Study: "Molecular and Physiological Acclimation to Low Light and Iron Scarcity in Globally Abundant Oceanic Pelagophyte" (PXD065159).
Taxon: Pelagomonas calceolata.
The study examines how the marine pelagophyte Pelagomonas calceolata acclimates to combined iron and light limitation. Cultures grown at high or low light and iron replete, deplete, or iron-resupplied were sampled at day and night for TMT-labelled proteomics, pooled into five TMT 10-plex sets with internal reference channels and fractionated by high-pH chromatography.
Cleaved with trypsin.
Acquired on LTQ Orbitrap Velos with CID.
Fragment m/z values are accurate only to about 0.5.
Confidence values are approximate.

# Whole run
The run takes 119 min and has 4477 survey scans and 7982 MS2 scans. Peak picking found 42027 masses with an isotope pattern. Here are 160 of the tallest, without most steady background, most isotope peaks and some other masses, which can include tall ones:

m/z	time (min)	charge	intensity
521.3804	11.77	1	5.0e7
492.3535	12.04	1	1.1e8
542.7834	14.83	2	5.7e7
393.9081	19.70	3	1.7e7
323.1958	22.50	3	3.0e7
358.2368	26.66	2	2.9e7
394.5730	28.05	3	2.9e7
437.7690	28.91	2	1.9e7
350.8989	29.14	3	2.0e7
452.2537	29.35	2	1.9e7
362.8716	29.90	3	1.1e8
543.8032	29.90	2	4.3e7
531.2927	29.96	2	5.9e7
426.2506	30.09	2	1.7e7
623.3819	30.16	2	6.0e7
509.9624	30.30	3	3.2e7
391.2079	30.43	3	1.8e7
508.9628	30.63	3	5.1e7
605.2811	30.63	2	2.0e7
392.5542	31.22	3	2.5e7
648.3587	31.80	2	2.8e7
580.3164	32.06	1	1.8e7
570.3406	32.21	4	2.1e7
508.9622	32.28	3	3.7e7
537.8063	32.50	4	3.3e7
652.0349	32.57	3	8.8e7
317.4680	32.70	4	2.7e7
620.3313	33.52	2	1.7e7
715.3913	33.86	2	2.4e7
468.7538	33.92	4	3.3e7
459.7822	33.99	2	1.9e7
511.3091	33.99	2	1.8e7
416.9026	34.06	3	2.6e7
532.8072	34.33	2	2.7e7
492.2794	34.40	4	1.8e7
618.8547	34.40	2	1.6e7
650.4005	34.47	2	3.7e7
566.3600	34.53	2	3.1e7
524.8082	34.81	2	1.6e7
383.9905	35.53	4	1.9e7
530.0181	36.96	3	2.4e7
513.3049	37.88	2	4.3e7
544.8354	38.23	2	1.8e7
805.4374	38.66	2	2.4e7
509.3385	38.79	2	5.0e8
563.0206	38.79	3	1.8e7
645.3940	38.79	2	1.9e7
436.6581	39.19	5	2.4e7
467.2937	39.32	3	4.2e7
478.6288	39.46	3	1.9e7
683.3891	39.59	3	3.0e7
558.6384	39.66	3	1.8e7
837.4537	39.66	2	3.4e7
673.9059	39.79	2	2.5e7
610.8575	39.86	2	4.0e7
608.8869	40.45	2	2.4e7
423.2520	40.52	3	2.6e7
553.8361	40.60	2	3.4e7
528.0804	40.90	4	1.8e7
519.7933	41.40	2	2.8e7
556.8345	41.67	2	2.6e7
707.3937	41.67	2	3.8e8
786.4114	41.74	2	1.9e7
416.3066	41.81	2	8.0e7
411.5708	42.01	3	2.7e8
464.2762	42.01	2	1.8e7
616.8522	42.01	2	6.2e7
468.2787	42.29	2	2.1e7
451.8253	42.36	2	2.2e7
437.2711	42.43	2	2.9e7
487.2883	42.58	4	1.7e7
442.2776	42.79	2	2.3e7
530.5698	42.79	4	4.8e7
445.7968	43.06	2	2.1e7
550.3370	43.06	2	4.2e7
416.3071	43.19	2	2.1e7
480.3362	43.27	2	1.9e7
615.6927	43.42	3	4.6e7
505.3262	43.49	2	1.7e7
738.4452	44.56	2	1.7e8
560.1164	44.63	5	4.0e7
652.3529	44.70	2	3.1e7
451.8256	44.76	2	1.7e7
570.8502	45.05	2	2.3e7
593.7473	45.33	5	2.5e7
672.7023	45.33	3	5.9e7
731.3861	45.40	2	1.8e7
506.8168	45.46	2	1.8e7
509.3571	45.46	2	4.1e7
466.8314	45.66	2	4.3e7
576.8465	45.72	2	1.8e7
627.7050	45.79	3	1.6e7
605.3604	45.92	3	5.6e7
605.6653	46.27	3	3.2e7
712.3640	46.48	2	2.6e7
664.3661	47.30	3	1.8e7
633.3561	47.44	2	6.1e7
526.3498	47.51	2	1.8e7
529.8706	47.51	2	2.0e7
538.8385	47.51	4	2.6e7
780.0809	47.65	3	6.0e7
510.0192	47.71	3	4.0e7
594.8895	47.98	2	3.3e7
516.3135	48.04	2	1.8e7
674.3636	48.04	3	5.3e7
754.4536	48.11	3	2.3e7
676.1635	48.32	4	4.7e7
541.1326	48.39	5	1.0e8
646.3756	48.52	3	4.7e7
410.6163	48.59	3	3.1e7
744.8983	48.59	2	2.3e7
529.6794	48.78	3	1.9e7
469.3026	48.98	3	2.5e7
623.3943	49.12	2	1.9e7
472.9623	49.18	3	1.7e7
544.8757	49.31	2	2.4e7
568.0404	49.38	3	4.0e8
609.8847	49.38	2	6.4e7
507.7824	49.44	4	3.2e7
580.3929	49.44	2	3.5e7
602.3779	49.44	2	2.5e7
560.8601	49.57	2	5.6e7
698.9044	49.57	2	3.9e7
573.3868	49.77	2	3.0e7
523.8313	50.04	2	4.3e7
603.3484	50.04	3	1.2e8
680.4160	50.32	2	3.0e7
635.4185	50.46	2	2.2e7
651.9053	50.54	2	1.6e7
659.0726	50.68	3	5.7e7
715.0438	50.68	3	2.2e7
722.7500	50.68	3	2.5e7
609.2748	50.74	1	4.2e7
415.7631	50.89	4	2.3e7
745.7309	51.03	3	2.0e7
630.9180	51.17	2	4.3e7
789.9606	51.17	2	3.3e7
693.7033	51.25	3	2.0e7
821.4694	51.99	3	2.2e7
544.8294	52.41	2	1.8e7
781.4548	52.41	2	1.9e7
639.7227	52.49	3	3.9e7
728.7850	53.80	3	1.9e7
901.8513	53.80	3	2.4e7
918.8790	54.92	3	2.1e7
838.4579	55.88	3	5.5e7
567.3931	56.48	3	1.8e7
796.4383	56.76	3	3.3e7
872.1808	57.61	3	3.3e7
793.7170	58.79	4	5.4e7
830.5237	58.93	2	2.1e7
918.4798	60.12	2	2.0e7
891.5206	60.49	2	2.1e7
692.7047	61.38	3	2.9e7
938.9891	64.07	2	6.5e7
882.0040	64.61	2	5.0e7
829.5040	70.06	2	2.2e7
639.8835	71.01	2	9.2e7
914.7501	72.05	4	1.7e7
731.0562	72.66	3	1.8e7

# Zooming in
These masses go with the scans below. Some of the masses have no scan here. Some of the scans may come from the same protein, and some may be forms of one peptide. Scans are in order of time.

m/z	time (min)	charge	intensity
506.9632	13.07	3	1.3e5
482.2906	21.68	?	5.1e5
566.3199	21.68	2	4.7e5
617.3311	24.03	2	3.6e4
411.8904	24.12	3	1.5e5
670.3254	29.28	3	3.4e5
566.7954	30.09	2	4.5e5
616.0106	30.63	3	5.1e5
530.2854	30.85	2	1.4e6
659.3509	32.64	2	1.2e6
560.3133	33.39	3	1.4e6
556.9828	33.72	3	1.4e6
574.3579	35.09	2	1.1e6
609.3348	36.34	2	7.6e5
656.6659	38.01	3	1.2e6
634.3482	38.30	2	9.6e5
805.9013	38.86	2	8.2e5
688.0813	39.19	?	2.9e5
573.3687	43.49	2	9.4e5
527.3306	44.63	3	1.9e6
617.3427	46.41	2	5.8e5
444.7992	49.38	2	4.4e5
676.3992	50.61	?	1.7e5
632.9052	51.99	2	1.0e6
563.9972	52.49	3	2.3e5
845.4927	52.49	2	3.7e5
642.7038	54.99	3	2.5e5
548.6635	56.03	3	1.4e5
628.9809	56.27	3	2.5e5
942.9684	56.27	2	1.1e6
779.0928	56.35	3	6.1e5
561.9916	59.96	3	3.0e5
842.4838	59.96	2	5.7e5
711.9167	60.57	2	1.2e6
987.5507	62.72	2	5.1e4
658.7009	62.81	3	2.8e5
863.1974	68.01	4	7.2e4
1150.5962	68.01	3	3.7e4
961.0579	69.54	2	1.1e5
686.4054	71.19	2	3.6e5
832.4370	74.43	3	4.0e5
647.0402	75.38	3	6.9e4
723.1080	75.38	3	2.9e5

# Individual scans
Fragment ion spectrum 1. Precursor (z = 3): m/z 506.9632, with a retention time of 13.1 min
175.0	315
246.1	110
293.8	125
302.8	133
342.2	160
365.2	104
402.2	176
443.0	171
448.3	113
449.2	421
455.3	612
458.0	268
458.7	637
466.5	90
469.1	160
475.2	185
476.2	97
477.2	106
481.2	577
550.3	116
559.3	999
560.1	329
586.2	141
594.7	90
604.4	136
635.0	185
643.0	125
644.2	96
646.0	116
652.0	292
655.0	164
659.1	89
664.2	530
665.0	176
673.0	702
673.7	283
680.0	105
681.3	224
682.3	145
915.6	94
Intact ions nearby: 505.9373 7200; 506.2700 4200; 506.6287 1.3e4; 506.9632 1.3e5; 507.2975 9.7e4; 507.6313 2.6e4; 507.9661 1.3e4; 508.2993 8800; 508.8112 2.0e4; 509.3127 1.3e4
Proposed peptide: [TMT6plex]-K[TMT6plex]AAADSDARR
Est. probability: 99%
From: Uncharacterized protein (PCAL00307_LOCUS13426, A0A7S4E9F8)
Interpreted peaks: 175.0 = y1 | 302.8 = y5^2 | 365.2 = b3^2 | 402.2 = y3 | 449.2 = b9^3 or b5-H2O^2 | 458.7 = b5^2 | 550.3 = b7-H2O^2 | 559.3 = b7^2 or a1 | 604.4 = y5 | 664.2 = b9-H2O^2 | 673.0 = b9^2 | 915.6 = b5

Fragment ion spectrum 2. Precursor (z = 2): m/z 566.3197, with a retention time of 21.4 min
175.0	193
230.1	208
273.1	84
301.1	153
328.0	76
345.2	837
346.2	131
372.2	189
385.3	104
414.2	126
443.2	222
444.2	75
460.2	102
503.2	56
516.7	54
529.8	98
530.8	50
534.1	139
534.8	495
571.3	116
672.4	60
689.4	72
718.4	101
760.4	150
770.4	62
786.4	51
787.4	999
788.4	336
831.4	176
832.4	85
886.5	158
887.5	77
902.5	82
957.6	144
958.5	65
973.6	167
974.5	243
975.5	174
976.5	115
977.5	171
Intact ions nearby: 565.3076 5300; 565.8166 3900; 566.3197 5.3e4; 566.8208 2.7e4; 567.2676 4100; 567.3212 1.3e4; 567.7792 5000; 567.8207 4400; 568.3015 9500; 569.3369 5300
Proposed peptide: [TMT6plex]-AAAQTDVAR
Est. probability: 99%
From: Uncharacterized protein (PCAL00307_LOCUS2050, A0A7S3ZL06)
Interpreted peaks: 175.0 = y1 | 301.1 = b1 | 345.2 = y3 | 372.2 = b2 | 443.2 = b3 | 444.2 = b3+i | 460.2 = y4 | 571.3 = b4 | 672.4 = b5 | 689.4 = y6 | 760.4 = y7 | 770.4 = b6-NH3 | 787.4 = b6 | 788.4 = b6+i | 831.4 = y8 | 832.4 = y8+i | 886.5 = b7 | 887.5 = b7+i | 957.6 = b8 | 958.5 = b8+i

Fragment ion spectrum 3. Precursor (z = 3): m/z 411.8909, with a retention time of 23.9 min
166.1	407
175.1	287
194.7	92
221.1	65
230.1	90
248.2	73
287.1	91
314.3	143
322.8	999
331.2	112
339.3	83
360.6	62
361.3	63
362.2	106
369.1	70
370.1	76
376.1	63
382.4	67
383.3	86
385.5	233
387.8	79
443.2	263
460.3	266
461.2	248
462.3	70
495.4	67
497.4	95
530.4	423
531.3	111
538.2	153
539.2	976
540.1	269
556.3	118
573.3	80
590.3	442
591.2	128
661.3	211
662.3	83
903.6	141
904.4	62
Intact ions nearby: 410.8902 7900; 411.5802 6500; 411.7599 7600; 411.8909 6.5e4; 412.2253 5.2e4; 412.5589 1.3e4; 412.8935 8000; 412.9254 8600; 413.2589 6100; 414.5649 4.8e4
Proposed peptide: [TMT6plex]-C[Carbamidomethyl]AEAIERR
Est. probability: 99%
From: N-acetyltransferase domain-containing protein (PCAL00307_LOCUS20242, A0A7S4A5X3)
Interpreted peaks: 166.1 = y2^2 | 175.1 = y1 | 287.1 = y4^2 | 322.8 = y5^2 | 331.2 = y2 | 362.2 = a1 | 460.3 = y3 | 530.4 = b7^2 | 556.3 = y4-NH3 | 573.3 = y4 | 590.3 = b3 | 591.2 = b3+i | 661.3 = b4 | 662.3 = b4+i

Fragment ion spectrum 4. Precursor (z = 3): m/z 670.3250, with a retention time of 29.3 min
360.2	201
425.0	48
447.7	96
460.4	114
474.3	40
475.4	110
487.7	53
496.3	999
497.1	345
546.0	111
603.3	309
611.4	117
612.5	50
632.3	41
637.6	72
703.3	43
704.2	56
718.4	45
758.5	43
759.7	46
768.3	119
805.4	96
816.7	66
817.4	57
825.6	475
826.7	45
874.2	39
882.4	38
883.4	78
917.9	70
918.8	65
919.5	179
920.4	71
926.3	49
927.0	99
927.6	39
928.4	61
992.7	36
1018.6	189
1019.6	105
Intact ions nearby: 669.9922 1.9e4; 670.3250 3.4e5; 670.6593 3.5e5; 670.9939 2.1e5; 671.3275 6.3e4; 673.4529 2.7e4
Proposed peptide: [TMT6plex]-GRGQFTDVNSNEDNAR
Est. probability: 99%
From: Uncharacterized protein (PECAL_1P00950, A0A8J2WW41)
Interpreted peaks: 360.2 = y3 | 460.4 = y8^2 | 475.4 = y4 | 496.3 = b7^2 | 546.0 = b8^2 | 611.4 = b4-NH3 | 612.5 = b4-NH3+i | 718.4 = y6 | 758.5 = b5-NH3 | 768.3 = b12^2 | 805.4 = y7 | 825.6 = b13^2 | 882.4 = b14^2 | 917.9 = b15^2 | 919.5 = y8 | 920.4 = y8+i | 1018.6 = y9 | 1019.6 = y9+i

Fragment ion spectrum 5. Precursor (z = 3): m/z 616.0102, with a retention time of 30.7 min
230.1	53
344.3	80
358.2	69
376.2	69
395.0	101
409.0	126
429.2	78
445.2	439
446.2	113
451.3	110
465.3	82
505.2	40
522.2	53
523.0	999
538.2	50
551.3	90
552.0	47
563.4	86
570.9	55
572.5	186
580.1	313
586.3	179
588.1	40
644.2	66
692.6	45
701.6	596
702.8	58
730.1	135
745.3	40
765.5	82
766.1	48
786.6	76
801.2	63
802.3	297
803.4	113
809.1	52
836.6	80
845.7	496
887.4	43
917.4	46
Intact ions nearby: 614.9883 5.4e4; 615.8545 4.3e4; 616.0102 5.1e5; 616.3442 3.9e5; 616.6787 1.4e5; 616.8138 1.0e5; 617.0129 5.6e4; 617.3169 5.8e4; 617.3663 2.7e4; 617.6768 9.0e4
Proposed peptide: [TMT6plex]-K[TMT6plex]GATLDGGAGDGAAAR
Est. probability: 99%
From: FH2 domain-containing protein (PECAL_2P18770, A0A8J2SC65)
Interpreted peaks: 358.2 = b3^2 | 409.0 = b4^2 | 445.2 = y5 | 446.2 = y5+i | 465.3 = b5^2 | 523.0 = b6^2 | 551.3 = b7^2 | 570.9 = b8-H2O^2 | 580.1 = b8^2 | 701.6 = b11^2 | 730.1 = b12^2 | 745.3 = y9 | 765.5 = b13^2 | 801.2 = b14^2 | 802.3 = y10 | 803.4 = y10+i | 836.6 = b15^2 | 917.4 = y11

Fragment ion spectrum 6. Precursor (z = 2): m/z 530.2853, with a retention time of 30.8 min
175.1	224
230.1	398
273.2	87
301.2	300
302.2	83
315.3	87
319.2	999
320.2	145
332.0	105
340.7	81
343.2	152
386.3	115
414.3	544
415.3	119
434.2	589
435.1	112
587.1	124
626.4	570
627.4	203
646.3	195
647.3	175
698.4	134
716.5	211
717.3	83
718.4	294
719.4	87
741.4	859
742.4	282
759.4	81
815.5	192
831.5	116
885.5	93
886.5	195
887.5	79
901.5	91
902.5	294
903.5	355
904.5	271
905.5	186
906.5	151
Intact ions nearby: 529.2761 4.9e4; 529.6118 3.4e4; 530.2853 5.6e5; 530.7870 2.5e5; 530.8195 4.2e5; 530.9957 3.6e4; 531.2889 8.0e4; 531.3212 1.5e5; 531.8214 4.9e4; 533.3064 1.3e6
Proposed peptide: [TMT6plex]-ALPDDSGR
Est. probability: 80%
Other possibilities: something else (20%)
From: Uroporphyrinogen-III synthase (PECAL_3P24910, A0A8J2X348), if the peptide is right
Interpreted peaks: 175.1 = y1 | 273.2 = a1 | 301.2 = b1 | 319.2 = y3 | 386.3 = a2 | 414.3 = b2 | 415.3 = b2+i | 434.2 = y4 | 435.1 = y4+i | 626.4 = b4 | 627.4 = b4+i | 646.3 = y6 | 741.4 = b5 | 742.4 = b5+i | 759.4 = y7 | 885.5 = b7

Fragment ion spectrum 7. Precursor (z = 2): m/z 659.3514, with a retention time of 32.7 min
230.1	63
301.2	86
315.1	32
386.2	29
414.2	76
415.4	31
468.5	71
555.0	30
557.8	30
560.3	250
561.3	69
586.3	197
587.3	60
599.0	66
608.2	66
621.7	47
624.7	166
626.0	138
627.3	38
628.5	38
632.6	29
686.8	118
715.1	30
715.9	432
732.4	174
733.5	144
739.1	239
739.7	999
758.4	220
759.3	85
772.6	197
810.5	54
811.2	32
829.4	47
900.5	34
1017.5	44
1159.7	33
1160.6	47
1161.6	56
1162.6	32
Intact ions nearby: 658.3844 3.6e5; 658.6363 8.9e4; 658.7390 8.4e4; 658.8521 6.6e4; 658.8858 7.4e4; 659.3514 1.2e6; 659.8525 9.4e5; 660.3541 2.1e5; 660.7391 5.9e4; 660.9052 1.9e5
Proposed peptide: [TMT6plex]-ALGDGDAATAAR
Est. probability: 99%
From: Myb-like domain-containing protein (PECAL_3P01090, A0A8J2SPI3)
Interpreted peaks: 301.2 = b1 | 386.2 = a2 | 414.2 = b2 | 560.3 = y6 | 561.3 = y6+i | 586.3 = b4 | 587.3 = b4+i | 732.4 = y8 | 758.4 = b6 | 759.3 = b6+i | 900.5 = b8 | 1017.5 = y11

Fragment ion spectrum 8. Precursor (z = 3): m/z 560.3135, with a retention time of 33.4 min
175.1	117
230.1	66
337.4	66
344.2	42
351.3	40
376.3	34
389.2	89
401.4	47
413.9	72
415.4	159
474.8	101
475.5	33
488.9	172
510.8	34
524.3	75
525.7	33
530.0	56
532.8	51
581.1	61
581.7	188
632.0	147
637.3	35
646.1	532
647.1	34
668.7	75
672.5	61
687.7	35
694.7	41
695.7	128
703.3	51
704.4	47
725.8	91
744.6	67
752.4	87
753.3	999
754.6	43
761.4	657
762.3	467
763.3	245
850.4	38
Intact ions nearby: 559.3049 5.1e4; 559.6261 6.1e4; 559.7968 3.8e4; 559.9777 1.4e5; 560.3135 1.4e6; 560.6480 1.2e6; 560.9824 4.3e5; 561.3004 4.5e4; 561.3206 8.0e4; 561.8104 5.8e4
Proposed peptide: [TMT6plex]-NK[TMT6plex]QFANEVDR
Est. probability: 99%
From: Intraflagellar transport protein 74 homolog (PECAL_4P08670, A0A8J2SUY1)
Interpreted peaks: 175.1 = y1 | 344.2 = b1 | 351.3 = b2^2 | 389.2 = y3 | 415.4 = b3^2 | 488.9 = b4^2 | 524.3 = b5^2 | 581.7 = b6^2 | 632.0 = y5 | 646.1 = b7^2 | 695.7 = b8^2 | 703.3 = y6 | 753.3 = b9^2 | 850.4 = y7

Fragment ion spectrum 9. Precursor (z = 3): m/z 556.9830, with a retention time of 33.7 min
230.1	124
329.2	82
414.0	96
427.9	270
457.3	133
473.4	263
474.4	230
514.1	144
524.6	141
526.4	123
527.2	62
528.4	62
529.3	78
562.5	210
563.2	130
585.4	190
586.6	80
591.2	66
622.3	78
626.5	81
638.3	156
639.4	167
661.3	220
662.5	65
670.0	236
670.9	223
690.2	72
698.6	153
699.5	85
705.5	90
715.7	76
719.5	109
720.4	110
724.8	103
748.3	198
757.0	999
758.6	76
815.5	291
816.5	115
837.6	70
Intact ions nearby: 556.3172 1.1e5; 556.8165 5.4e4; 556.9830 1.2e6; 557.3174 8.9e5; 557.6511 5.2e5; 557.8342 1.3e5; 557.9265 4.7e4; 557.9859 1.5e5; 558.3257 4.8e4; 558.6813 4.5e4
Proposed peptide: [TMT6plex]-VQQLRPGDGASVGR
Est. probability: 99%
From: peptidylprolyl isomerase (PCAL00307_LOCUS21591, A0A7S4A7P2)
Interpreted peaks: 329.2 = b1 | 427.9 = b5^2 | 457.3 = b2 | 528.4 = y6-H2O | 529.3 = y6-NH3 | 562.5 = b8^2 | 585.4 = b3 | 586.6 = b3+i | 591.2 = b9^2 | 626.5 = b10^2 | 661.3 = y7 | 662.5 = y7+i | 670.0 = b11^2 | 698.6 = b4 | 699.5 = b4+i | 719.5 = b12^2 | 748.3 = b13^2 | 815.5 = y9 | 816.5 = y9+i | 837.6 = b5-NH3

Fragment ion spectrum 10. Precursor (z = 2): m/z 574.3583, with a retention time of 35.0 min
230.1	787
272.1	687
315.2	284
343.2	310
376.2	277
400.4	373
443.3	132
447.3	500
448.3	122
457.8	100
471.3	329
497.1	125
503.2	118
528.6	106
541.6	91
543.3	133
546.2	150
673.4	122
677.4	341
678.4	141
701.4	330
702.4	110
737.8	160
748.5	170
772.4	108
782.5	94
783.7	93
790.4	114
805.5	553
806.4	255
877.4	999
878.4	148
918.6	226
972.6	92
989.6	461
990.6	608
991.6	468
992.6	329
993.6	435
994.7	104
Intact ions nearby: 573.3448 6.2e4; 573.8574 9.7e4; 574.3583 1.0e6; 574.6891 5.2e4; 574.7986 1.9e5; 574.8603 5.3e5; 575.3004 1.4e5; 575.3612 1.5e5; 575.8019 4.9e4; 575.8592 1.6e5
Proposed peptide: [TMT6plex]-LGATEAK[TMT6plex]
Est. probability: 70%
Other possibilities: something else (30%)
From: Uncharacterized protein (PCAL00307_LOCUS2050, A0A7S3ZL06), if the peptide is right
Interpreted peaks: 315.2 = a1 | 343.2 = b1 | 376.2 = y1 | 400.4 = b2 | 443.3 = a3 | 447.3 = y2 | 448.3 = y2+i | 471.3 = b3 | 673.4 = a5 | 677.4 = y4 | 678.4 = y4+i | 701.4 = b5 | 702.4 = b5+i | 748.5 = y5 | 772.4 = b6 | 805.5 = y6 | 806.4 = y6+i

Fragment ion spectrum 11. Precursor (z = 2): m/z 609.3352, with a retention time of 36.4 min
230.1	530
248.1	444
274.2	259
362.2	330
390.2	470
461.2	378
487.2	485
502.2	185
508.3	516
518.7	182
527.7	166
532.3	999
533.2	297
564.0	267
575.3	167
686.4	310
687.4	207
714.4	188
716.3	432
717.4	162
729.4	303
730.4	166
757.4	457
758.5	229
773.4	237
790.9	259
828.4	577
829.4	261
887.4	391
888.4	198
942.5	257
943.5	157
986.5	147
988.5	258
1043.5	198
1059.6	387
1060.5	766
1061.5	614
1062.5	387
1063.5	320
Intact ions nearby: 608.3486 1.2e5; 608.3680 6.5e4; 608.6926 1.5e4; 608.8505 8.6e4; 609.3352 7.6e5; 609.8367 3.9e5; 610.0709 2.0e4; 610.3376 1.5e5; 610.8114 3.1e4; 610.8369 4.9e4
Proposed peptide: [TMT6plex]-C[Carbamidomethyl]AAALGNVGR
Est. probability: 99%
From: Intraflagellar transport protein 172 homolog (PECAL_2P19090, A0A8J2SIY0)
Interpreted peaks: 362.2 = a1 | 390.2 = b1 | 461.2 = b2 | 502.2 = y5 | 532.3 = b3 | 533.2 = b3+i | 575.3 = a4 | 686.4 = y7 | 716.3 = b5 | 717.4 = b5+i | 757.4 = y8 | 758.5 = y8+i | 773.4 = b6 | 828.4 = y9 | 829.4 = y9+i | 887.4 = b7 | 888.4 = b7+i | 986.5 = b8 | 1043.5 = b9

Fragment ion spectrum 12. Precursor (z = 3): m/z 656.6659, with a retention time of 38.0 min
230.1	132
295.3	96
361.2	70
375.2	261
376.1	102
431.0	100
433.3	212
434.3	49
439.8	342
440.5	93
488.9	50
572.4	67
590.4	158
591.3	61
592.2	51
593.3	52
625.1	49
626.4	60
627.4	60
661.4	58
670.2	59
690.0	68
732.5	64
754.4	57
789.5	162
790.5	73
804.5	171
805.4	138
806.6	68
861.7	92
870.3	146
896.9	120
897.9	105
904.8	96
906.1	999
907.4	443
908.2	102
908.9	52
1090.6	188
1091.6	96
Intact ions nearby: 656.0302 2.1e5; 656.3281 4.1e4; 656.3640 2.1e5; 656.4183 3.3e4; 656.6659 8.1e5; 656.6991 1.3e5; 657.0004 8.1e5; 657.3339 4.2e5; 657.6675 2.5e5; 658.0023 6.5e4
Proposed peptide: [TMT6plex]-MTQAQWDEC[Carbamidomethyl]RGK[TMT6plex]
Est. probability: 99%
From: phosphoribosylaminoimidazolesuccinocarboxamide synthase (PECAL_4P22730, A0A8J2SXY4)
Interpreted peaks: 295.3 = y3^2 | 361.2 = b1 | 375.2 = y4^2 | 433.3 = y2 | 439.8 = y5^2 | 590.4 = b3 or y7^2 | 661.4 = b4 | 690.0 = y9^2 | 732.5 = y4-NH3 | 789.5 = b5 | 790.5 = b5+i | 804.5 = y11^2 | 1090.6 = b7 | 1091.6 = b7+i

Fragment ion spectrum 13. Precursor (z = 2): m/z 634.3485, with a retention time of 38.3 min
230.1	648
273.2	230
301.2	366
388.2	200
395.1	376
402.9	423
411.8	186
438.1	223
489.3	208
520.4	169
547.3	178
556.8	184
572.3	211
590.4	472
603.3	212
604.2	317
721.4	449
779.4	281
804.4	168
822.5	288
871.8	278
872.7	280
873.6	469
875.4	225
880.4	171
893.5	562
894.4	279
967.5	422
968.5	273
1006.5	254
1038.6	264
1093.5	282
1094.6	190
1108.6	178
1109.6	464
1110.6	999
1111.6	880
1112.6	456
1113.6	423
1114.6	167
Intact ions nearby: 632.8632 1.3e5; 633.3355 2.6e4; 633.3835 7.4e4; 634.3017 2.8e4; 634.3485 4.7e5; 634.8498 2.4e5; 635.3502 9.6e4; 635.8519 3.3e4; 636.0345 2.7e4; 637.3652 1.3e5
Proposed peptide: [TMT6plex]-ASTTMTALSR
Est. probability: 99%
From: Intraflagellar transport protein 74 homolog (PECAL_4P08670, A0A8J2SUY1)
Interpreted peaks: 273.2 = a1 | 301.2 = b1 | 388.2 = b2 | 489.3 = b3 | 547.3 = y5 | 572.3 = b4-H2O | 590.4 = b4 | 721.4 = b5 | 779.4 = y7 | 804.4 = b6-H2O | 822.5 = b6 | 875.4 = b7-H2O | 880.4 = y8 | 893.5 = b7 | 894.4 = b7+i | 967.5 = y9 | 968.5 = y9+i | 1006.5 = b8 | 1093.5 = b9 | 1094.6 = b9+i

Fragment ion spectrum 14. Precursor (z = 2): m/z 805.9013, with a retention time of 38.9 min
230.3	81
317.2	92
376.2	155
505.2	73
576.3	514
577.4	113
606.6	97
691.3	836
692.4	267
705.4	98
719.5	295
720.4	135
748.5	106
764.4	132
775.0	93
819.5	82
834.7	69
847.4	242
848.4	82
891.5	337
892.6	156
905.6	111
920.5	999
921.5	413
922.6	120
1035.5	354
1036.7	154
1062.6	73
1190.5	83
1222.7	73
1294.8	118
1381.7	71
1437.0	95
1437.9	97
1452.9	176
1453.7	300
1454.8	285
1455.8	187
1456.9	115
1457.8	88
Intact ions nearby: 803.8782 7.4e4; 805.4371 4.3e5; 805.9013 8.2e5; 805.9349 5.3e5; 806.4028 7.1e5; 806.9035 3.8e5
Proposed peptide: [TMT6plex]-SSGDDGVSQQFVR
Est. probability: 99%
From: EF-hand domain-containing protein (PECAL_6P05920, A0A8J2T2K7)
Interpreted peaks: 317.2 = b1 | 376.2 = a2 | 576.3 = b4 | 577.4 = b4+i | 691.3 = b5 | 692.4 = b5+i | 764.4 = y6 | 847.4 = b7 | 848.4 = b7+i | 920.5 = y8 | 921.5 = y8+i | 1035.5 = y9 | 1036.7 = y9+i | 1062.6 = b9 | 1190.5 = b10

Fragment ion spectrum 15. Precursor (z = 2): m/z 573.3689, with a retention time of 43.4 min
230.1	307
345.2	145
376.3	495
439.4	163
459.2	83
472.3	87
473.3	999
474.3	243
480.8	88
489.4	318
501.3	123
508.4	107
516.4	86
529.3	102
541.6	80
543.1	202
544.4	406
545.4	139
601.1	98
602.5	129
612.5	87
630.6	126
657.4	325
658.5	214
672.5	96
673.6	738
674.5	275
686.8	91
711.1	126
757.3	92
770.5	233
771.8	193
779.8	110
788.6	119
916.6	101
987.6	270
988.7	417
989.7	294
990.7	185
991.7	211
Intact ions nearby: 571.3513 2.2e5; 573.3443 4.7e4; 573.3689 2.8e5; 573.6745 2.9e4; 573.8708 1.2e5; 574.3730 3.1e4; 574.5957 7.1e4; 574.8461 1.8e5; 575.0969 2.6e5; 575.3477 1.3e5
Proposed peptide: [TMT6plex]-GADALIK[TMT6plex]
Est. probability: 98%
From: Succinate-semialdehyde dehydrogenase, mitochondrial (PCAL00307_LOCUS6258, A0A7S3ZQL4)
Interpreted peaks: 376.3 = y1 | 473.3 = b3 | 474.3 = b3+i | 489.4 = y2 | 516.4 = a4 | 544.4 = b4 | 545.4 = b4+i | 602.5 = y3 | 657.4 = b5 | 673.6 = y4 | 674.5 = y4+i | 770.5 = b6 | 788.6 = y5

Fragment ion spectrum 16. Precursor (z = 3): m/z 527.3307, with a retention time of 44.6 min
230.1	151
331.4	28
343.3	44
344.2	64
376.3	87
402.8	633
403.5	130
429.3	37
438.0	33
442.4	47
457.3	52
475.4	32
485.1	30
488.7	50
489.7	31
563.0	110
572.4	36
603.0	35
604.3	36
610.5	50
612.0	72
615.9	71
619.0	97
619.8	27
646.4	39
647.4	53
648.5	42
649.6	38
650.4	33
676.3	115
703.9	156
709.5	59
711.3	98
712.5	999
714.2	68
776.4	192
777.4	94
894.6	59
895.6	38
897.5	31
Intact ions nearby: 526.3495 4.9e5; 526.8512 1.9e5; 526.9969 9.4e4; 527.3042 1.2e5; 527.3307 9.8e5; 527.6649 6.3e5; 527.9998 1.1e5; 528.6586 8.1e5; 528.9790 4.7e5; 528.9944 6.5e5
Proposed peptide: [TMT6plex]-NLFGDAK[TMT6plex]K[TMT6plex]
Est. probability: 98%
From: AAA+ ATPase domain-containing protein (PECAL_2P26310, A0A8J2SLW6)
Interpreted peaks: 331.4 = b4^2 | 344.2 = b1 | 376.3 = y1 | 402.8 = y3^2 | 429.3 = a2 | 457.3 = b2 | 603.0 = b7^2 | 604.3 = b3 | 619.0 = y7^2 | 776.4 = b5 | 777.4 = b5+i

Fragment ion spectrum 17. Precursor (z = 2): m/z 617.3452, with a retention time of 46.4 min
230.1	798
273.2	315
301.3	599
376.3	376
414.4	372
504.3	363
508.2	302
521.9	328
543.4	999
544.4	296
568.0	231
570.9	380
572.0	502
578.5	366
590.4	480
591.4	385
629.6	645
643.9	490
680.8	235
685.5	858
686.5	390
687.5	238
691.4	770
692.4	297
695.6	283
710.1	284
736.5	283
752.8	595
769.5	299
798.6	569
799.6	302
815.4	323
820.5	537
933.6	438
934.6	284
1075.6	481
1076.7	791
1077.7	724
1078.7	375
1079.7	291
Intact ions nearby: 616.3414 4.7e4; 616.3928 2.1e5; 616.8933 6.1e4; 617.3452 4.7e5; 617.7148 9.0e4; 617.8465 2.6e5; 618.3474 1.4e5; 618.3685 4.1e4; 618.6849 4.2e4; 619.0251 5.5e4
Proposed peptide: [TMT6plex]-AIEAALTC[Carbamidomethyl]R
Est. probability: 85%
Other possibilities: something else (15%)
From: Intraflagellar transport protein 172 homolog (PECAL_2P19090, A0A8J2SIY0)
Interpreted peaks: 273.2 = a1 | 301.3 = b1 | 414.4 = b2 | 543.4 = b3 | 544.4 = b3+i | 685.5 = b5 | 686.5 = b5+i | 691.4 = y6 | 692.4 = y6+i | 798.6 = b6 | 799.6 = b6+i | 820.5 = y7 | 933.6 = y8 | 934.6 = y8+i

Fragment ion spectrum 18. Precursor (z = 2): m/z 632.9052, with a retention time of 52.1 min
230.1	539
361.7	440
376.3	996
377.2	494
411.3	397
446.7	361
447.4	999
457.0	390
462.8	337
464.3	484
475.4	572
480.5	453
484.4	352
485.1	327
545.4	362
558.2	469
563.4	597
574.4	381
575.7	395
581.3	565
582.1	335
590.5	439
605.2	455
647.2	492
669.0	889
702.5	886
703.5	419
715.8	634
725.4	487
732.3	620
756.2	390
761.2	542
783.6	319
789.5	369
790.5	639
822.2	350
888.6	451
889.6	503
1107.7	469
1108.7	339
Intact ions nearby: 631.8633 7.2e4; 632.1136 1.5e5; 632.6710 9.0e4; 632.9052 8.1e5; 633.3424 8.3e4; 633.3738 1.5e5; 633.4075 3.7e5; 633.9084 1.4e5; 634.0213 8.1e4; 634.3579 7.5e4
Proposed peptide: [TMT6plex]-FSVAGVVK[TMT6plex]
Est. probability: 99%
From: GOLD domain-containing protein (PCAL00307_LOCUS21382, A0A7S4A743)
Interpreted peaks: 376.3 = y1 | 464.3 = b2 | 475.4 = y2 | 545.4 = b3-H2O | 563.4 = b3 | 574.4 = y3 | 702.5 = y5 | 703.5 = y5+i | 790.5 = b6 | 888.6 = y7 | 889.6 = b7

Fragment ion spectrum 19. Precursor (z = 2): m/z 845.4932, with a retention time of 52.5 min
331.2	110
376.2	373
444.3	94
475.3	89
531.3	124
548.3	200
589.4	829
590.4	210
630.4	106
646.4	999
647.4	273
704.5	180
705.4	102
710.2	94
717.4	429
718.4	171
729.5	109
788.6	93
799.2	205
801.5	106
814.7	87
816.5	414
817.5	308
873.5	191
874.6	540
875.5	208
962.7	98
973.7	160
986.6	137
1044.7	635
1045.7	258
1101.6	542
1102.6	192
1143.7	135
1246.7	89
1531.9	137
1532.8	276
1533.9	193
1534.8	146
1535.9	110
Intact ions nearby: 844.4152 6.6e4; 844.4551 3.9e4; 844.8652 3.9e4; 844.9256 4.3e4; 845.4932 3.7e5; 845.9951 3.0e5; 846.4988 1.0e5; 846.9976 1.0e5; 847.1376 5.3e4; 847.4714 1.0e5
Proposed peptide: [TMT6plex]-TLSDAVGLDNVK[TMT6plex]
Est. probability: 99%
From: Endoribonuclease L-PSP/chorismate mutase-like domain-containing protein (PECAL_1P03920, A0A8J2WR64)
Interpreted peaks: 331.2 = b1 | 376.2 = y1 | 444.3 = b2 | 475.3 = y2 | 531.3 = b3 | 589.4 = y3 | 590.4 = y3+i | 646.4 = b4 | 647.4 = b4+i | 704.5 = y4 | 705.4 = y4+i | 717.4 = b5 | 718.4 = b5+i | 816.5 = b6 | 817.5 = y5 | 873.5 = b7 | 874.6 = y6 | 875.5 = y6+i | 973.7 = y7 | 986.6 = b8 | 1044.7 = y8 | 1045.7 = y8+i | 1101.6 = b9 | 1102.6 = b9+i | 1246.7 = y10

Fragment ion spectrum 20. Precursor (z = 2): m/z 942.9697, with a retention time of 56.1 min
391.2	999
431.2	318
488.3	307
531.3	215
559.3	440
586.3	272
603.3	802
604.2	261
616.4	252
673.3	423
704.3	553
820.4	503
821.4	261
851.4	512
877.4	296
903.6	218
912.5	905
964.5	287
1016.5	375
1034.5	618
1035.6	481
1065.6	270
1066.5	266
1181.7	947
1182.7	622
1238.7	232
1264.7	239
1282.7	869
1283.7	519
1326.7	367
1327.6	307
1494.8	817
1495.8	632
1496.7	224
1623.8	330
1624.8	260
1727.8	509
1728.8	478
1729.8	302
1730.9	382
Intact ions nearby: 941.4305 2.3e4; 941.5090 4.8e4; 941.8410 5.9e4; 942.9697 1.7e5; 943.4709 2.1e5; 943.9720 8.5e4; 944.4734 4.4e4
Proposed peptide: [TMT6plex]-SNGAGGFTLFTPDESR
Est. probability: 99%
From: AAA+ ATPase domain-containing protein (PECAL_2P26310, A0A8J2SLW6)
Interpreted peaks: 391.2 = y3 | 431.2 = b2 | 488.3 = b3 | 531.3 = a4 | 559.3 = b4 | 586.3 = y5-NH3 | 603.3 = y5 | 604.2 = y5+i | 616.4 = b5 | 673.3 = b6 | 704.3 = y6 | 820.4 = b7 | 821.4 = b7+i | 851.4 = y7 | 903.6 = b8-H2O | 964.5 = y8 | 1016.5 = b9-H2O | 1034.5 = b9 | 1035.6 = b9+i | 1065.6 = y9 | 1181.7 = b10 | 1182.7 = b10+i | 1264.7 = b11-H2O | 1282.7 = b11 | 1283.7 = b11+i | 1326.7 = y12 | 1327.6 = y12+i | 1494.8 = b13 | 1495.8 = b13+i | 1623.8 = b14 | 1624.8 = b14+i

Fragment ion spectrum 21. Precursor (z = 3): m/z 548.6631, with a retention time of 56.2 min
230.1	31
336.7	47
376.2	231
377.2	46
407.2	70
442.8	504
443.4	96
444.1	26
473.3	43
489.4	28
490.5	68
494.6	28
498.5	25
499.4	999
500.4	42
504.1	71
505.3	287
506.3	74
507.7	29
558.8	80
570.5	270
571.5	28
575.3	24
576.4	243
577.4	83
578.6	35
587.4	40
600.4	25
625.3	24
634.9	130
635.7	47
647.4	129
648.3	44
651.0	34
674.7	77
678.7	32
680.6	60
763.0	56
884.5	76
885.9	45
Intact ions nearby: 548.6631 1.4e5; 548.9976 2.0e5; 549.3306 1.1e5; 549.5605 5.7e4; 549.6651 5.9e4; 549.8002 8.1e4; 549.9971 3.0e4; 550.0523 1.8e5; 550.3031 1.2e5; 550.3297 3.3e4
Proposed peptide: [TMT6plex]-LAAAEQALAAEK[TMT6plex]
Est. probability: 98%
From: Uncharacterized protein (PCAL00307_LOCUS2050, A0A7S3ZL06)
Interpreted peaks: 376.2 = y1 | 377.2 = y1+i | 442.8 = b7^2 | 499.4 = b8^2 | 505.3 = y2 | 506.3 = y2+i | 570.5 = b10^2 | 576.4 = y3 | 577.4 = y3+i | 634.9 = b11^2 | 647.4 = y4 | 648.3 = y4+i | 884.5 = b7

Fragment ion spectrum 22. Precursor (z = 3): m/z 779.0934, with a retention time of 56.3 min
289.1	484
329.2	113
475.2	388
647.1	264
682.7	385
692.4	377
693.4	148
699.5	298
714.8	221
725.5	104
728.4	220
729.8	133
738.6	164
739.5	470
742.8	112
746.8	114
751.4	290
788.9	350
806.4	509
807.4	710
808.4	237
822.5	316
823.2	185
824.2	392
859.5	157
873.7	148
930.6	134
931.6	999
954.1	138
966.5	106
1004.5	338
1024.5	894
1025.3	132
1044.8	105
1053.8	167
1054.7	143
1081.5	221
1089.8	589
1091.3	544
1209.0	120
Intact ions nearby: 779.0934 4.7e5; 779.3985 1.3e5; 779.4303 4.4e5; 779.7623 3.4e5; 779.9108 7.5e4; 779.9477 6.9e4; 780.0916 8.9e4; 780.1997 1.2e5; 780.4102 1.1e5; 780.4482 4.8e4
Proposed peptide: [TMT6plex]-VTFDDAGK[TMT6plex]ALVAVDADGGR
Est. probability: 99%
From: AAA+ ATPase domain-containing protein (PECAL_2P26310, A0A8J2SLW6)
Interpreted peaks: 289.1 = y3 | 329.2 = b1 | 475.2 = y5 | 647.1 = b8^2 | 682.7 = b9^2 | 692.4 = b4 | 693.4 = b4+i | 729.8 = y13^2 | 788.9 = b11^2 | 807.4 = b5 | 808.4 = b5+i | 822.5 = y15^2 | 824.2 = b12^2 | 859.5 = y9 | 873.7 = b13^2 | 966.5 = b15^2 | 1024.5 = b16^2 | 1081.5 = b18^2

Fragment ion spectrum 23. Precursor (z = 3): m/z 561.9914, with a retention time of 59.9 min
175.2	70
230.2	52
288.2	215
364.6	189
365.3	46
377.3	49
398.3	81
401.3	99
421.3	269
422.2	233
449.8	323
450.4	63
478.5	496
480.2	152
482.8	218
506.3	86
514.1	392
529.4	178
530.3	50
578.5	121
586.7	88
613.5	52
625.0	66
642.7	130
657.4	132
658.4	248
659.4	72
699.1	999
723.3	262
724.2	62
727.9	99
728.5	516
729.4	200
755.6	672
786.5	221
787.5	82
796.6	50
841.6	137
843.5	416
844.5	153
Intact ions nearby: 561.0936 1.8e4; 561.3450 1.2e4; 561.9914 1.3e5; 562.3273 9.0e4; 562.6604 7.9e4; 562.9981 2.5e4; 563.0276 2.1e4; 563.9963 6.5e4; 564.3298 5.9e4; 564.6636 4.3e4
Proposed peptide: [TMT6plex]-LAGADALGGAEQILR
Est. probability: 99%
From: peptidylprolyl isomerase (PCAL00307_LOCUS21591, A0A7S4A7P2)
Interpreted peaks: 175.2 = y1 | 288.2 = y2 | 365.3 = y6^2 | 401.3 = y3 | 421.3 = b7^2 | 449.8 = b8^2 | 478.5 = b9^2 | 514.1 = b10^2 | 529.4 = y4 | 530.3 = y4+i | 578.5 = b11^2 | 642.7 = b12^2 | 657.4 = b5 | 658.4 = y5 | 659.4 = y5+i | 699.1 = b13^2 | 728.5 = b6 | 729.4 = y6 | 755.6 = b14^2 | 786.5 = y7 | 787.5 = y7+i | 841.6 = b7 | 843.5 = y8 | 844.5 = y8+i

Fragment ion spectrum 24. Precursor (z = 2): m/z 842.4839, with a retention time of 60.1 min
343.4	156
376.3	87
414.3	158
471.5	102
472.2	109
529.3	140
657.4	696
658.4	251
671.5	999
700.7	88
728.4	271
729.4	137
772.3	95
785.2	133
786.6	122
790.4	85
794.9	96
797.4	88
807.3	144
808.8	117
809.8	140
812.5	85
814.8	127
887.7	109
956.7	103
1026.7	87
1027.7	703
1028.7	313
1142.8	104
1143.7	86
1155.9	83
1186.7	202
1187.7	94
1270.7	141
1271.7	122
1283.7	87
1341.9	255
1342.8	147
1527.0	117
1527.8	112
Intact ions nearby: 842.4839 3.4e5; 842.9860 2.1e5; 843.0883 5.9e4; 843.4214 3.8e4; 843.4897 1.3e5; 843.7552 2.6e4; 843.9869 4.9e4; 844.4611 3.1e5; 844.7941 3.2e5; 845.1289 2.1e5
The same neutral mass as scan 23, at another charge and at about the same time. The peaks in common include that scan's b5, b6, y4, y5, y6 and y7.
Proposed peptide: [TMT6plex]-LAGADALGGAEQILR
Est. probability: 99%
From: peptidylprolyl isomerase (PCAL00307_LOCUS21591, A0A7S4A7P2)
Interpreted peaks: 343.4 = b1 | 414.3 = b2 | 471.5 = b3 | 529.3 = y4 | 657.4 = b5 | 658.4 = y5 | 671.5 = y14^2 | 728.4 = b6 | 729.4 = y6 | 786.6 = y7 | 956.7 = y9 | 1026.7 = b10 | 1027.7 = y10 | 1028.7 = y10+i | 1142.8 = y11 | 1143.7 = y11+i | 1270.7 = y13 | 1271.7 = y13+i | 1283.7 = b12

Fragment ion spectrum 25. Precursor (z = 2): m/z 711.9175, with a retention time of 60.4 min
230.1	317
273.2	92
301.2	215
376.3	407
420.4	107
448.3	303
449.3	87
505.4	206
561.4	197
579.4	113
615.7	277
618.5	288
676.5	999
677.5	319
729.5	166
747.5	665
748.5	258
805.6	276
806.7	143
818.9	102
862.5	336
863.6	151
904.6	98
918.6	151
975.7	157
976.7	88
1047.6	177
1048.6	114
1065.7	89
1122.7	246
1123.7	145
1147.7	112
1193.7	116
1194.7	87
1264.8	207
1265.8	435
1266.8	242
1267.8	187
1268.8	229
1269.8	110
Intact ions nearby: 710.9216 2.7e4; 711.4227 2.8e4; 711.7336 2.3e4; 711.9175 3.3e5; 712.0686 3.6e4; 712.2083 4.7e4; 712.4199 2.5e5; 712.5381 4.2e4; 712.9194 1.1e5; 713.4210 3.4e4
Proposed peptide: [TMT6plex]-AFLDELEK[TMT6plex]
Est. probability: 99%
From: Succinate-semialdehyde dehydrogenase, mitochondrial (PCAL00307_LOCUS6258, A0A7S3ZQL4)
Interpreted peaks: 273.2 = a1 | 301.2 = b1 | 376.3 = y1 | 420.4 = a2 | 448.3 = b2 | 449.3 = b2+i | 505.4 = y2 | 561.4 = b3 | 618.5 = y3 | 676.5 = b4 | 677.5 = b4+i | 729.5 = y4-H2O | 747.5 = y4 | 748.5 = y4+i | 805.6 = b5 | 806.7 = b5+i | 862.5 = y5 | 863.6 = y5+i | 918.6 = b6 | 975.7 = y6 | 976.7 = y6+i | 1047.6 = b7 | 1048.6 = b7+i | 1122.7 = y7 | 1123.7 = y7+i

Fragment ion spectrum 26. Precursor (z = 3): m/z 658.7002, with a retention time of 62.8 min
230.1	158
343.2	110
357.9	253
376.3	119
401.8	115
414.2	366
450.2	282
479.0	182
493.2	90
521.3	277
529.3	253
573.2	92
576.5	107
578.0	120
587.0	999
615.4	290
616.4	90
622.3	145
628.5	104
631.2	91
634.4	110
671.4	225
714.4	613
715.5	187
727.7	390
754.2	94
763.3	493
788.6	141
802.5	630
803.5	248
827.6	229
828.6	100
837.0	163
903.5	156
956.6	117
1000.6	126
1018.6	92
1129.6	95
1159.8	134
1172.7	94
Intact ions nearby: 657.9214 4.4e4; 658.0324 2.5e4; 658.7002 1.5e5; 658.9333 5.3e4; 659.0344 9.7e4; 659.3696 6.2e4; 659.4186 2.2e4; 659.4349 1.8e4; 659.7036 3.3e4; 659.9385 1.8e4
Proposed peptide: [TMT6plex]-ATAAAVLEDTPALAFQR
Est. probability: 99%
From: Vesicle-fusing ATPase (PECAL_3P27190, A0A8J2WLC2)
Interpreted peaks: 401.8 = y7^2 | 414.2 = b7^2 | 450.2 = y3 | 479.0 = b8^2 | 521.3 = y4 | 578.0 = b10-H2O^2 | 587.0 = b10^2 | 615.4 = b5 | 631.2 = y11^2 | 634.4 = y5 | 671.4 = b12^2 or y12-H2O^2 | 714.4 = b6 | 715.5 = b6+i | 727.7 = b13^2 | 763.3 = b14^2 | 802.5 = y7 | 803.5 = y7+i | 827.6 = b7 | 828.6 = b7+i | 903.5 = y8 | 956.6 = b8 | 1000.6 = y9-H2O | 1018.6 = y9 | 1129.6 = y10-H2O | 1172.7 = b10

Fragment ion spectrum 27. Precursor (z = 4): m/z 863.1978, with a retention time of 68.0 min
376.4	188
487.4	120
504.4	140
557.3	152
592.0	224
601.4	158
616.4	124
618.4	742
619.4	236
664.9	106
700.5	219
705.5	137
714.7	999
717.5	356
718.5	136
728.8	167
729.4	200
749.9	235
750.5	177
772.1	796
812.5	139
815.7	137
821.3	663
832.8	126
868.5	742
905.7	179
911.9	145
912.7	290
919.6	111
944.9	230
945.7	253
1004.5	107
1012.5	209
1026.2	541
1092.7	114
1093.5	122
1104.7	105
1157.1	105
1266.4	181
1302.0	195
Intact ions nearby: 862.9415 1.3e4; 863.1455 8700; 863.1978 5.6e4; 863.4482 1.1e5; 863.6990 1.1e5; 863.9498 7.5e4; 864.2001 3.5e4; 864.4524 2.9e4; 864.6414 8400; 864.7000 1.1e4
Proposed peptide: [TMT6plex]-YC[Carbamidomethyl]ATSAETSQVAQAEK[TMT6plex]EFAAMVNQK[TMT6plex]
Est. probability: 99%
From: Glycosyltransferase 2-like domain-containing protein (PECAL_1P17280, A0A8J2WEJ6)
Interpreted peaks: 376.4 = y1 | 487.4 = y2-NH3 | 504.4 = y2 | 557.3 = b8^2 | 601.4 = y3-NH3 | 618.4 = y3 | 619.4 = y3+i | 700.5 = y4-NH3 | 714.7 = b11^2 | 717.5 = y4 | 718.5 = y4+i | 749.9 = b12^2 | 812.5 = b5 or y10^2 | 912.7 = y12^2 | 919.6 = y6 | 1012.5 = b7 | 1092.7 = b16^2 | 1157.1 = b17^2 | 1266.4 = b19^2 | 1302.0 = b20^2

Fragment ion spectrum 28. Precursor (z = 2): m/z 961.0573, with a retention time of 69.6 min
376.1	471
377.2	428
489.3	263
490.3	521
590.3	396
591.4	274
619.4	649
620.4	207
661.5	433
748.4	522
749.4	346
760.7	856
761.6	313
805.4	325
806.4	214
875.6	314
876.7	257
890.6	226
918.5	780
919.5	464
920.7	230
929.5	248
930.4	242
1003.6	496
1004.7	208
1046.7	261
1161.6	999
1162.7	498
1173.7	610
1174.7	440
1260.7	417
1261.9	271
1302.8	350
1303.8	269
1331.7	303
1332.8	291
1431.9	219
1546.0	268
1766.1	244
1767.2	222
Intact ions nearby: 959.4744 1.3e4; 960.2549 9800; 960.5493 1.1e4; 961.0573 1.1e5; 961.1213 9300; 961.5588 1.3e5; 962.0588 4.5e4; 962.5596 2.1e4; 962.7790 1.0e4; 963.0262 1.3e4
Proposed peptide: [TMT6plex]-FLEEGIQDVATLK[TMT6plex]
Est. probability: 99%
From: SAM domain-containing protein (PECAL_4P04610, A0A8J2SRQ0)
Interpreted peaks: 376.1 = y1 | 489.3 = y2 | 490.3 = b2 | 590.3 = y3 | 619.4 = b3 | 620.4 = b3+i | 661.5 = y4 | 748.4 = b4 | 760.7 = y5 | 761.6 = y5+i | 805.4 = b5 | 806.4 = b5+i | 875.6 = y6 | 890.6 = a6 | 918.5 = b6 | 919.5 = b6+i | 1003.6 = y7 | 1004.7 = y7+i | 1046.7 = b7 | 1161.6 = b8 | 1162.7 = b8+i | 1173.7 = y9 | 1174.7 = y9+i | 1260.7 = b9 | 1261.9 = b9+i | 1302.8 = y10 | 1303.8 = y10+i | 1331.7 = b10 | 1332.8 = b10+i | 1431.9 = y11 | 1546.0 = b12

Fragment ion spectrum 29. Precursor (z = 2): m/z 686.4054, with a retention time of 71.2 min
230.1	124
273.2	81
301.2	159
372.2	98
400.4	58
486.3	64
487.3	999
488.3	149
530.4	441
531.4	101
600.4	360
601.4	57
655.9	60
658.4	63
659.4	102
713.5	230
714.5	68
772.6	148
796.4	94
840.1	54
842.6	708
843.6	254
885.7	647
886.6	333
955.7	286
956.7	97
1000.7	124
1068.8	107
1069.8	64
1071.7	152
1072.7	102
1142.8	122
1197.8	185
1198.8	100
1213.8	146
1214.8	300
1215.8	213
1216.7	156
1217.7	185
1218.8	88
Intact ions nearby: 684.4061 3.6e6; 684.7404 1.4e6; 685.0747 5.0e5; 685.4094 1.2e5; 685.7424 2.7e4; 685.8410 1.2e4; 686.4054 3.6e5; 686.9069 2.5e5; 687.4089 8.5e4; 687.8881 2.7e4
Proposed peptide: [TMT6plex]-AADILEILER
Est. probability: 99%
From: Intraflagellar transport protein 172 homolog (PECAL_2P19090, A0A8J2SIY0)
Interpreted peaks: 273.2 = a1 | 301.2 = b1 | 372.2 = b2 | 400.4 = y3-NH3 | 487.3 = b3 | 488.3 = b3+i | 530.4 = y4 | 531.4 = y4+i | 600.4 = b4 | 601.4 = b4+i | 659.4 = y5 | 713.5 = b5 | 714.5 = b5+i | 772.6 = y6 | 842.6 = b6 | 843.6 = b6+i | 885.7 = y7 | 886.6 = y7+i | 955.7 = b7 | 956.7 = b7+i | 1000.7 = y8 | 1068.8 = b8 | 1069.8 = b8+i | 1071.7 = y9 | 1072.7 = y9+i | 1197.8 = b9 | 1198.8 = b9+i

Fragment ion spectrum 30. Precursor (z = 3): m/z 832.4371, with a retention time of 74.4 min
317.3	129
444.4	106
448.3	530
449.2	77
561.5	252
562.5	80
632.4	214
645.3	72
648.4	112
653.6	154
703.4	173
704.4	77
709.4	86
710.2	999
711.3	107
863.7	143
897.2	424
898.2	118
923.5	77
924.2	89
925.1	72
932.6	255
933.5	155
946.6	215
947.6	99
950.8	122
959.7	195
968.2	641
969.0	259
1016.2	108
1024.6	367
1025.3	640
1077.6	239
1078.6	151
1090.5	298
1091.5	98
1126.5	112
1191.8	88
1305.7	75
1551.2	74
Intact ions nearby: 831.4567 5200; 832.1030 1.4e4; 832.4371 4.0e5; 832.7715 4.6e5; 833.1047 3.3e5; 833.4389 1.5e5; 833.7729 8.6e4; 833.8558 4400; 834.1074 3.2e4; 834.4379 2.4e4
Proposed peptide: [TMT6plex]-TIGFSGASLQNLMNEAAIMAAR
Est. probability: 99%
From: AAA+ ATPase domain-containing protein (PECAL_2P26310, A0A8J2SLW6)
Interpreted peaks: 317.3 = y3 | 444.4 = b2 | 448.3 = y4 | 449.2 = y4+i | 561.5 = y5 | 562.5 = y5+i | 632.4 = y6 | 648.4 = b4 | 653.6 = b11^2 | 703.4 = y7 | 704.4 = y7+i | 710.2 = b12^2 | 863.7 = b7 | 897.2 = b15^2 | 923.5 = b16-H2O^2 | 932.6 = b16^2 or b8-H2O | 946.6 = y9 | 947.6 = y9+i | 950.8 = b8 | 968.2 = b17^2 | 1024.6 = b18^2 | 1077.6 = y10 | 1078.6 = y10+i | 1090.5 = b19^2 | 1191.8 = b10 | 1305.7 = b11

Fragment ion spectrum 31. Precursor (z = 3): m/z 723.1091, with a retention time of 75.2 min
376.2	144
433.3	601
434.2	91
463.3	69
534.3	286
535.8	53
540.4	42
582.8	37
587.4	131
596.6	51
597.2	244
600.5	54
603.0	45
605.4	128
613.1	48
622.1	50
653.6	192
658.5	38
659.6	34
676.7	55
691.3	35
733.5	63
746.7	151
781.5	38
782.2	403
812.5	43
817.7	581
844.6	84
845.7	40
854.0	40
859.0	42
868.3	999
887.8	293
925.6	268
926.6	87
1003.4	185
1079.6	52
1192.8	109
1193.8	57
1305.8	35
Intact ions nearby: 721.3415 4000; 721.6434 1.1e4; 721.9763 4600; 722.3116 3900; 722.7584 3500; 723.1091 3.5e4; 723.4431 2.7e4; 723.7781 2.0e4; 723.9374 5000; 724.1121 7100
Proposed peptide: [TMT6plex]-IQILDLPGIIEGAATGK[TMT6plex]
Est. probability: 99%
From: OBG-type G domain-containing protein (PCAL00307_LOCUS9969, A0A7S4E783)
Interpreted peaks: 376.2 = y1 | 433.3 = y2 | 434.2 = y2+i | 463.3 = b6^2 | 534.3 = y3 | 540.4 = b8^2 | 587.4 = y4-H2O | 597.2 = b9^2 | 605.4 = y4 | 613.1 = y11-H2O^2 | 622.1 = y11^2 | 653.6 = b10^2 | 658.5 = y5-H2O | 733.5 = y6 | 746.7 = b12^2 | 782.2 = b13^2 | 812.5 = b5 | 817.7 = b14^2 | 844.6 = y7-H2O | 845.7 = y7-H2O+i | 859.0 = b15-H2O^2 | 868.3 = b15^2 | 887.8 = b16-H2O^2 | 925.6 = b6 | 926.6 = b6+i | 1079.6 = b8 | 1192.8 = b9 | 1193.8 = b9+i | 1305.8 = b10

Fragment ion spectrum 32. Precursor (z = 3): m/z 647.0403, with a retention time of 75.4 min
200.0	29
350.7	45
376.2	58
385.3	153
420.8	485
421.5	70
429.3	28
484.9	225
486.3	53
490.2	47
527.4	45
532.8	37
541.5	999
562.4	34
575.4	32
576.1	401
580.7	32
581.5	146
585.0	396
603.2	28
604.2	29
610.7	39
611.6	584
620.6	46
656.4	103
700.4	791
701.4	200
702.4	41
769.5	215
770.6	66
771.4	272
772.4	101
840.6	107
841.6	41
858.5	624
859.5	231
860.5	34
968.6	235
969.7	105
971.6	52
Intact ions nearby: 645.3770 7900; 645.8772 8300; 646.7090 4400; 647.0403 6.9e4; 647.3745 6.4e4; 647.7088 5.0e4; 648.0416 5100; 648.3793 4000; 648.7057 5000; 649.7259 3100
Proposed peptide: [TMT6plex]-ILEALAQISAPLDEAR
Est. probability: 99%
From: Dipeptidase (PECAL_5P15910, A0A8J2SS05)
Interpreted peaks: 350.7 = y6^2 | 385.3 = b5^2 | 420.8 = b6^2 or y8-H2O^2 | 484.9 = b7^2 | 486.3 = y9^2 | 490.2 = y4 | 541.5 = b8^2 | 576.1 = b9-H2O^2 | 585.0 = b9^2 | 603.2 = y5 | 611.6 = b10-H2O^2 | 620.6 = b10^2 | 656.4 = b4 | 700.4 = y6 | 701.4 = y6+i | 769.5 = b5 | 770.6 = b5+i | 771.4 = y7 | 772.4 = y7+i | 840.6 = b6 | 841.6 = b6+i | 858.5 = y8 | 859.5 = y8+i | 968.6 = b7 | 969.7 = b7+i | 971.6 = y9

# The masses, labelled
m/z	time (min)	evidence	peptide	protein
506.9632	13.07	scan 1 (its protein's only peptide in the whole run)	[TMT6plex]-K[TMT6plex]AAADSDARR	Uncharacterized protein (A0A7S4E9F8) (rests on one peptide)
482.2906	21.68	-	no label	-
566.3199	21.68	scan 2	[TMT6plex]-AAAQTDVAR	Uncharacterized protein (A0A7S3ZL06)
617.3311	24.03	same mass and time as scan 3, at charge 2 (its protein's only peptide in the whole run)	[TMT6plex]-C[Carbamidomethyl]AEAIERR	N-acetyltransferase domain-containing protein (A0A7S4A5X3) (rests on one peptide)
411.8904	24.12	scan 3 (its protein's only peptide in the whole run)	[TMT6plex]-C[Carbamidomethyl]AEAIERR	N-acetyltransferase domain-containing protein (A0A7S4A5X3) (rests on one peptide)
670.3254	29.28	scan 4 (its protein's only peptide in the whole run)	[TMT6plex]-GRGQFTDVNSNEDNAR	Uncharacterized protein (A0A8J2WW41) (rests on one peptide)
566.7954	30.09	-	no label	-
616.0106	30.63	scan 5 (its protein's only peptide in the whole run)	[TMT6plex]-K[TMT6plex]GATLDGGAGDGAAAR	FH2 domain-containing protein (A0A8J2SC65) (rests on one peptide)
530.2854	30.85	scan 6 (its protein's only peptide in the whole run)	[TMT6plex]-ALPDDSGR (uncertain)	Uroporphyrinogen-III synthase (A0A8J2X348), if the peptide is right (rests on one peptide)
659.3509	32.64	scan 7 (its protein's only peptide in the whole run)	[TMT6plex]-ALGDGDAATAAR	Myb-like domain-containing protein (A0A8J2SPI3) (rests on one peptide)
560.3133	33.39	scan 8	[TMT6plex]-NK[TMT6plex]QFANEVDR	Intraflagellar transport protein 74 homolog (A0A8J2SUY1)
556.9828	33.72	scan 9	[TMT6plex]-VQQLRPGDGASVGR	peptidylprolyl isomerase (A0A7S4A7P2)
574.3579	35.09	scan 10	[TMT6plex]-LGATEAK[TMT6plex] (uncertain)	Uncharacterized protein (A0A7S3ZL06), if the peptide is right
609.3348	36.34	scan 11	[TMT6plex]-C[Carbamidomethyl]AAALGNVGR	Intraflagellar transport protein 172 homolog (A0A8J2SIY0)
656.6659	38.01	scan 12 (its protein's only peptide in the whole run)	[TMT6plex]-MTQAQWDEC[Carbamidomethyl]RGK[TMT6plex]	phosphoribosylaminoimidazolesuccinocarboxamide synthase (A0A8J2SXY4) (rests on one peptide)
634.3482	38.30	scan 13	[TMT6plex]-ASTTMTALSR	Intraflagellar transport protein 74 homolog (A0A8J2SUY1)
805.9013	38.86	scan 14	[TMT6plex]-SSGDDGVSQQFVR	EF-hand domain-containing protein (A0A8J2T2K7)
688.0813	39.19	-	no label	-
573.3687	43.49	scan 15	[TMT6plex]-GADALIK[TMT6plex]	Succinate-semialdehyde dehydrogenase, mitochondrial (A0A7S3ZQL4)
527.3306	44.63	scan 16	[TMT6plex]-NLFGDAK[TMT6plex]K[TMT6plex]	AAA+ ATPase domain-containing protein (A0A8J2SLW6)
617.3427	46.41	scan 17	[TMT6plex]-AIEAALTC[Carbamidomethyl]R	Intraflagellar transport protein 172 homolog (A0A8J2SIY0)
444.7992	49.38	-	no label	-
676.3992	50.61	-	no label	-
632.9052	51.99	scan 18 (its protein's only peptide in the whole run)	[TMT6plex]-FSVAGVVK[TMT6plex]	GOLD domain-containing protein (A0A7S4A743) (rests on one peptide)
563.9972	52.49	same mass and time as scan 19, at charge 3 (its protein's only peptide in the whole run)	[TMT6plex]-TLSDAVGLDNVK[TMT6plex]	Endoribonuclease L-PSP/chorismate mutase-like domain-containing protein (A0A8J2WR64) (rests on one peptide)
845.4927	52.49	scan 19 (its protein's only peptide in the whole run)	[TMT6plex]-TLSDAVGLDNVK[TMT6plex]	Endoribonuclease L-PSP/chorismate mutase-like domain-containing protein (A0A8J2WR64) (rests on one peptide)
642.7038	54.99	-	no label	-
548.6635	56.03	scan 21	[TMT6plex]-LAAAEQALAAEK[TMT6plex]	Uncharacterized protein (A0A7S3ZL06)
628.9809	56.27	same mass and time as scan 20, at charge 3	[TMT6plex]-SNGAGGFTLFTPDESR	AAA+ ATPase domain-containing protein (A0A8J2SLW6)
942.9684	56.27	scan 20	[TMT6plex]-SNGAGGFTLFTPDESR	AAA+ ATPase domain-containing protein (A0A8J2SLW6)
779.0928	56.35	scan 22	[TMT6plex]-VTFDDAGK[TMT6plex]ALVAVDADGGR	AAA+ ATPase domain-containing protein (A0A8J2SLW6)
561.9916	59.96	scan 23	[TMT6plex]-LAGADALGGAEQILR	peptidylprolyl isomerase (A0A7S4A7P2)
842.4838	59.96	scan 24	[TMT6plex]-LAGADALGGAEQILR	peptidylprolyl isomerase (A0A7S4A7P2)
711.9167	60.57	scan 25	[TMT6plex]-AFLDELEK[TMT6plex]	Succinate-semialdehyde dehydrogenase, mitochondrial (A0A7S3ZQL4)
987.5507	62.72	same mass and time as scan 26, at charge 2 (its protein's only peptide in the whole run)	[TMT6plex]-ATAAAVLEDTPALAFQR	Vesicle-fusing ATPase (A0A8J2WLC2) (rests on one peptide)
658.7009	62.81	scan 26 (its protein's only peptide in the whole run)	[TMT6plex]-ATAAAVLEDTPALAFQR	Vesicle-fusing ATPase (A0A8J2WLC2) (rests on one peptide)
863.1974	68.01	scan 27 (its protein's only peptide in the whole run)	[TMT6plex]-YC[Carbamidomethyl]ATSAETSQVAQAEK[TMT6plex]EFAAMVNQK[TMT6plex]	Glycosyltransferase 2-like domain-containing protein (A0A8J2WEJ6) (rests on one peptide)
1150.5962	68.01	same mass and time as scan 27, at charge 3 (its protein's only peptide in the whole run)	[TMT6plex]-YC[Carbamidomethyl]ATSAETSQVAQAEK[TMT6plex]EFAAMVNQK[TMT6plex]	Glycosyltransferase 2-like domain-containing protein (A0A8J2WEJ6) (rests on one peptide)
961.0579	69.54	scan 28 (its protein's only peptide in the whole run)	[TMT6plex]-FLEEGIQDVATLK[TMT6plex]	SAM domain-containing protein (A0A8J2SRQ0) (rests on one peptide)
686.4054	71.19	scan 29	[TMT6plex]-AADILEILER	Intraflagellar transport protein 172 homolog (A0A8J2SIY0)
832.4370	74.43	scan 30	[TMT6plex]-TIGFSGASLQNLMNEAAIMAAR	AAA+ ATPase domain-containing protein (A0A8J2SLW6)
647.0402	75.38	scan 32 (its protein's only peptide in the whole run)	[TMT6plex]-ILEALAQISAPLDEAR	Dipeptidase (A0A8J2SS05) (rests on one peptide)
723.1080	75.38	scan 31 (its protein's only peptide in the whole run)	[TMT6plex]-IQILDLPGIIEGAATGK[TMT6plex]	OBG-type G domain-containing protein (A0A7S4E783) (rests on one peptide)

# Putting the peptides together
- Scans 2 and 21: 2 peptides of Uncharacterized protein (PCAL00307_LOCUS2050, A0A7S3ZL06). These scans cover residues 150-161 and 169-177 of its 313 residues. Scan 10 may belong here too.
- Scans 8 and 13: 2 peptides of Intraflagellar transport protein 74 homolog (PECAL_4P08670, A0A8J2SUY1). These scans cover residues 144-153 and 460-469 of its 565 residues.
- Scans 9, 23 and 24: 2 peptides of peptidylprolyl isomerase (PCAL00307_LOCUS21591, A0A7S4A7P2). These scans cover residues 70-83 and 109-123 of its 198 residues.
- Scans 11, 17 and 29: 3 peptides of Intraflagellar transport protein 172 homolog (PECAL_2P19090, A0A8J2SIY0). These scans cover residues 641-650, 677-686 and 910-918 of its 1767 residues.
- Scans 15 and 25: 2 peptides of Succinate-semialdehyde dehydrogenase, mitochondrial (PCAL00307_LOCUS6258, A0A7S3ZQL4). These scans cover residues 148-155 and 310-316 of its 580 residues.
- Scans 16, 20, 22 and 30: 4 peptides of AAA+ ATPase domain-containing protein (PECAL_2P26310, A0A8J2SLW6). These scans cover residues 96-114, 293-300, 412-433 and 499-514 of its 671 residues.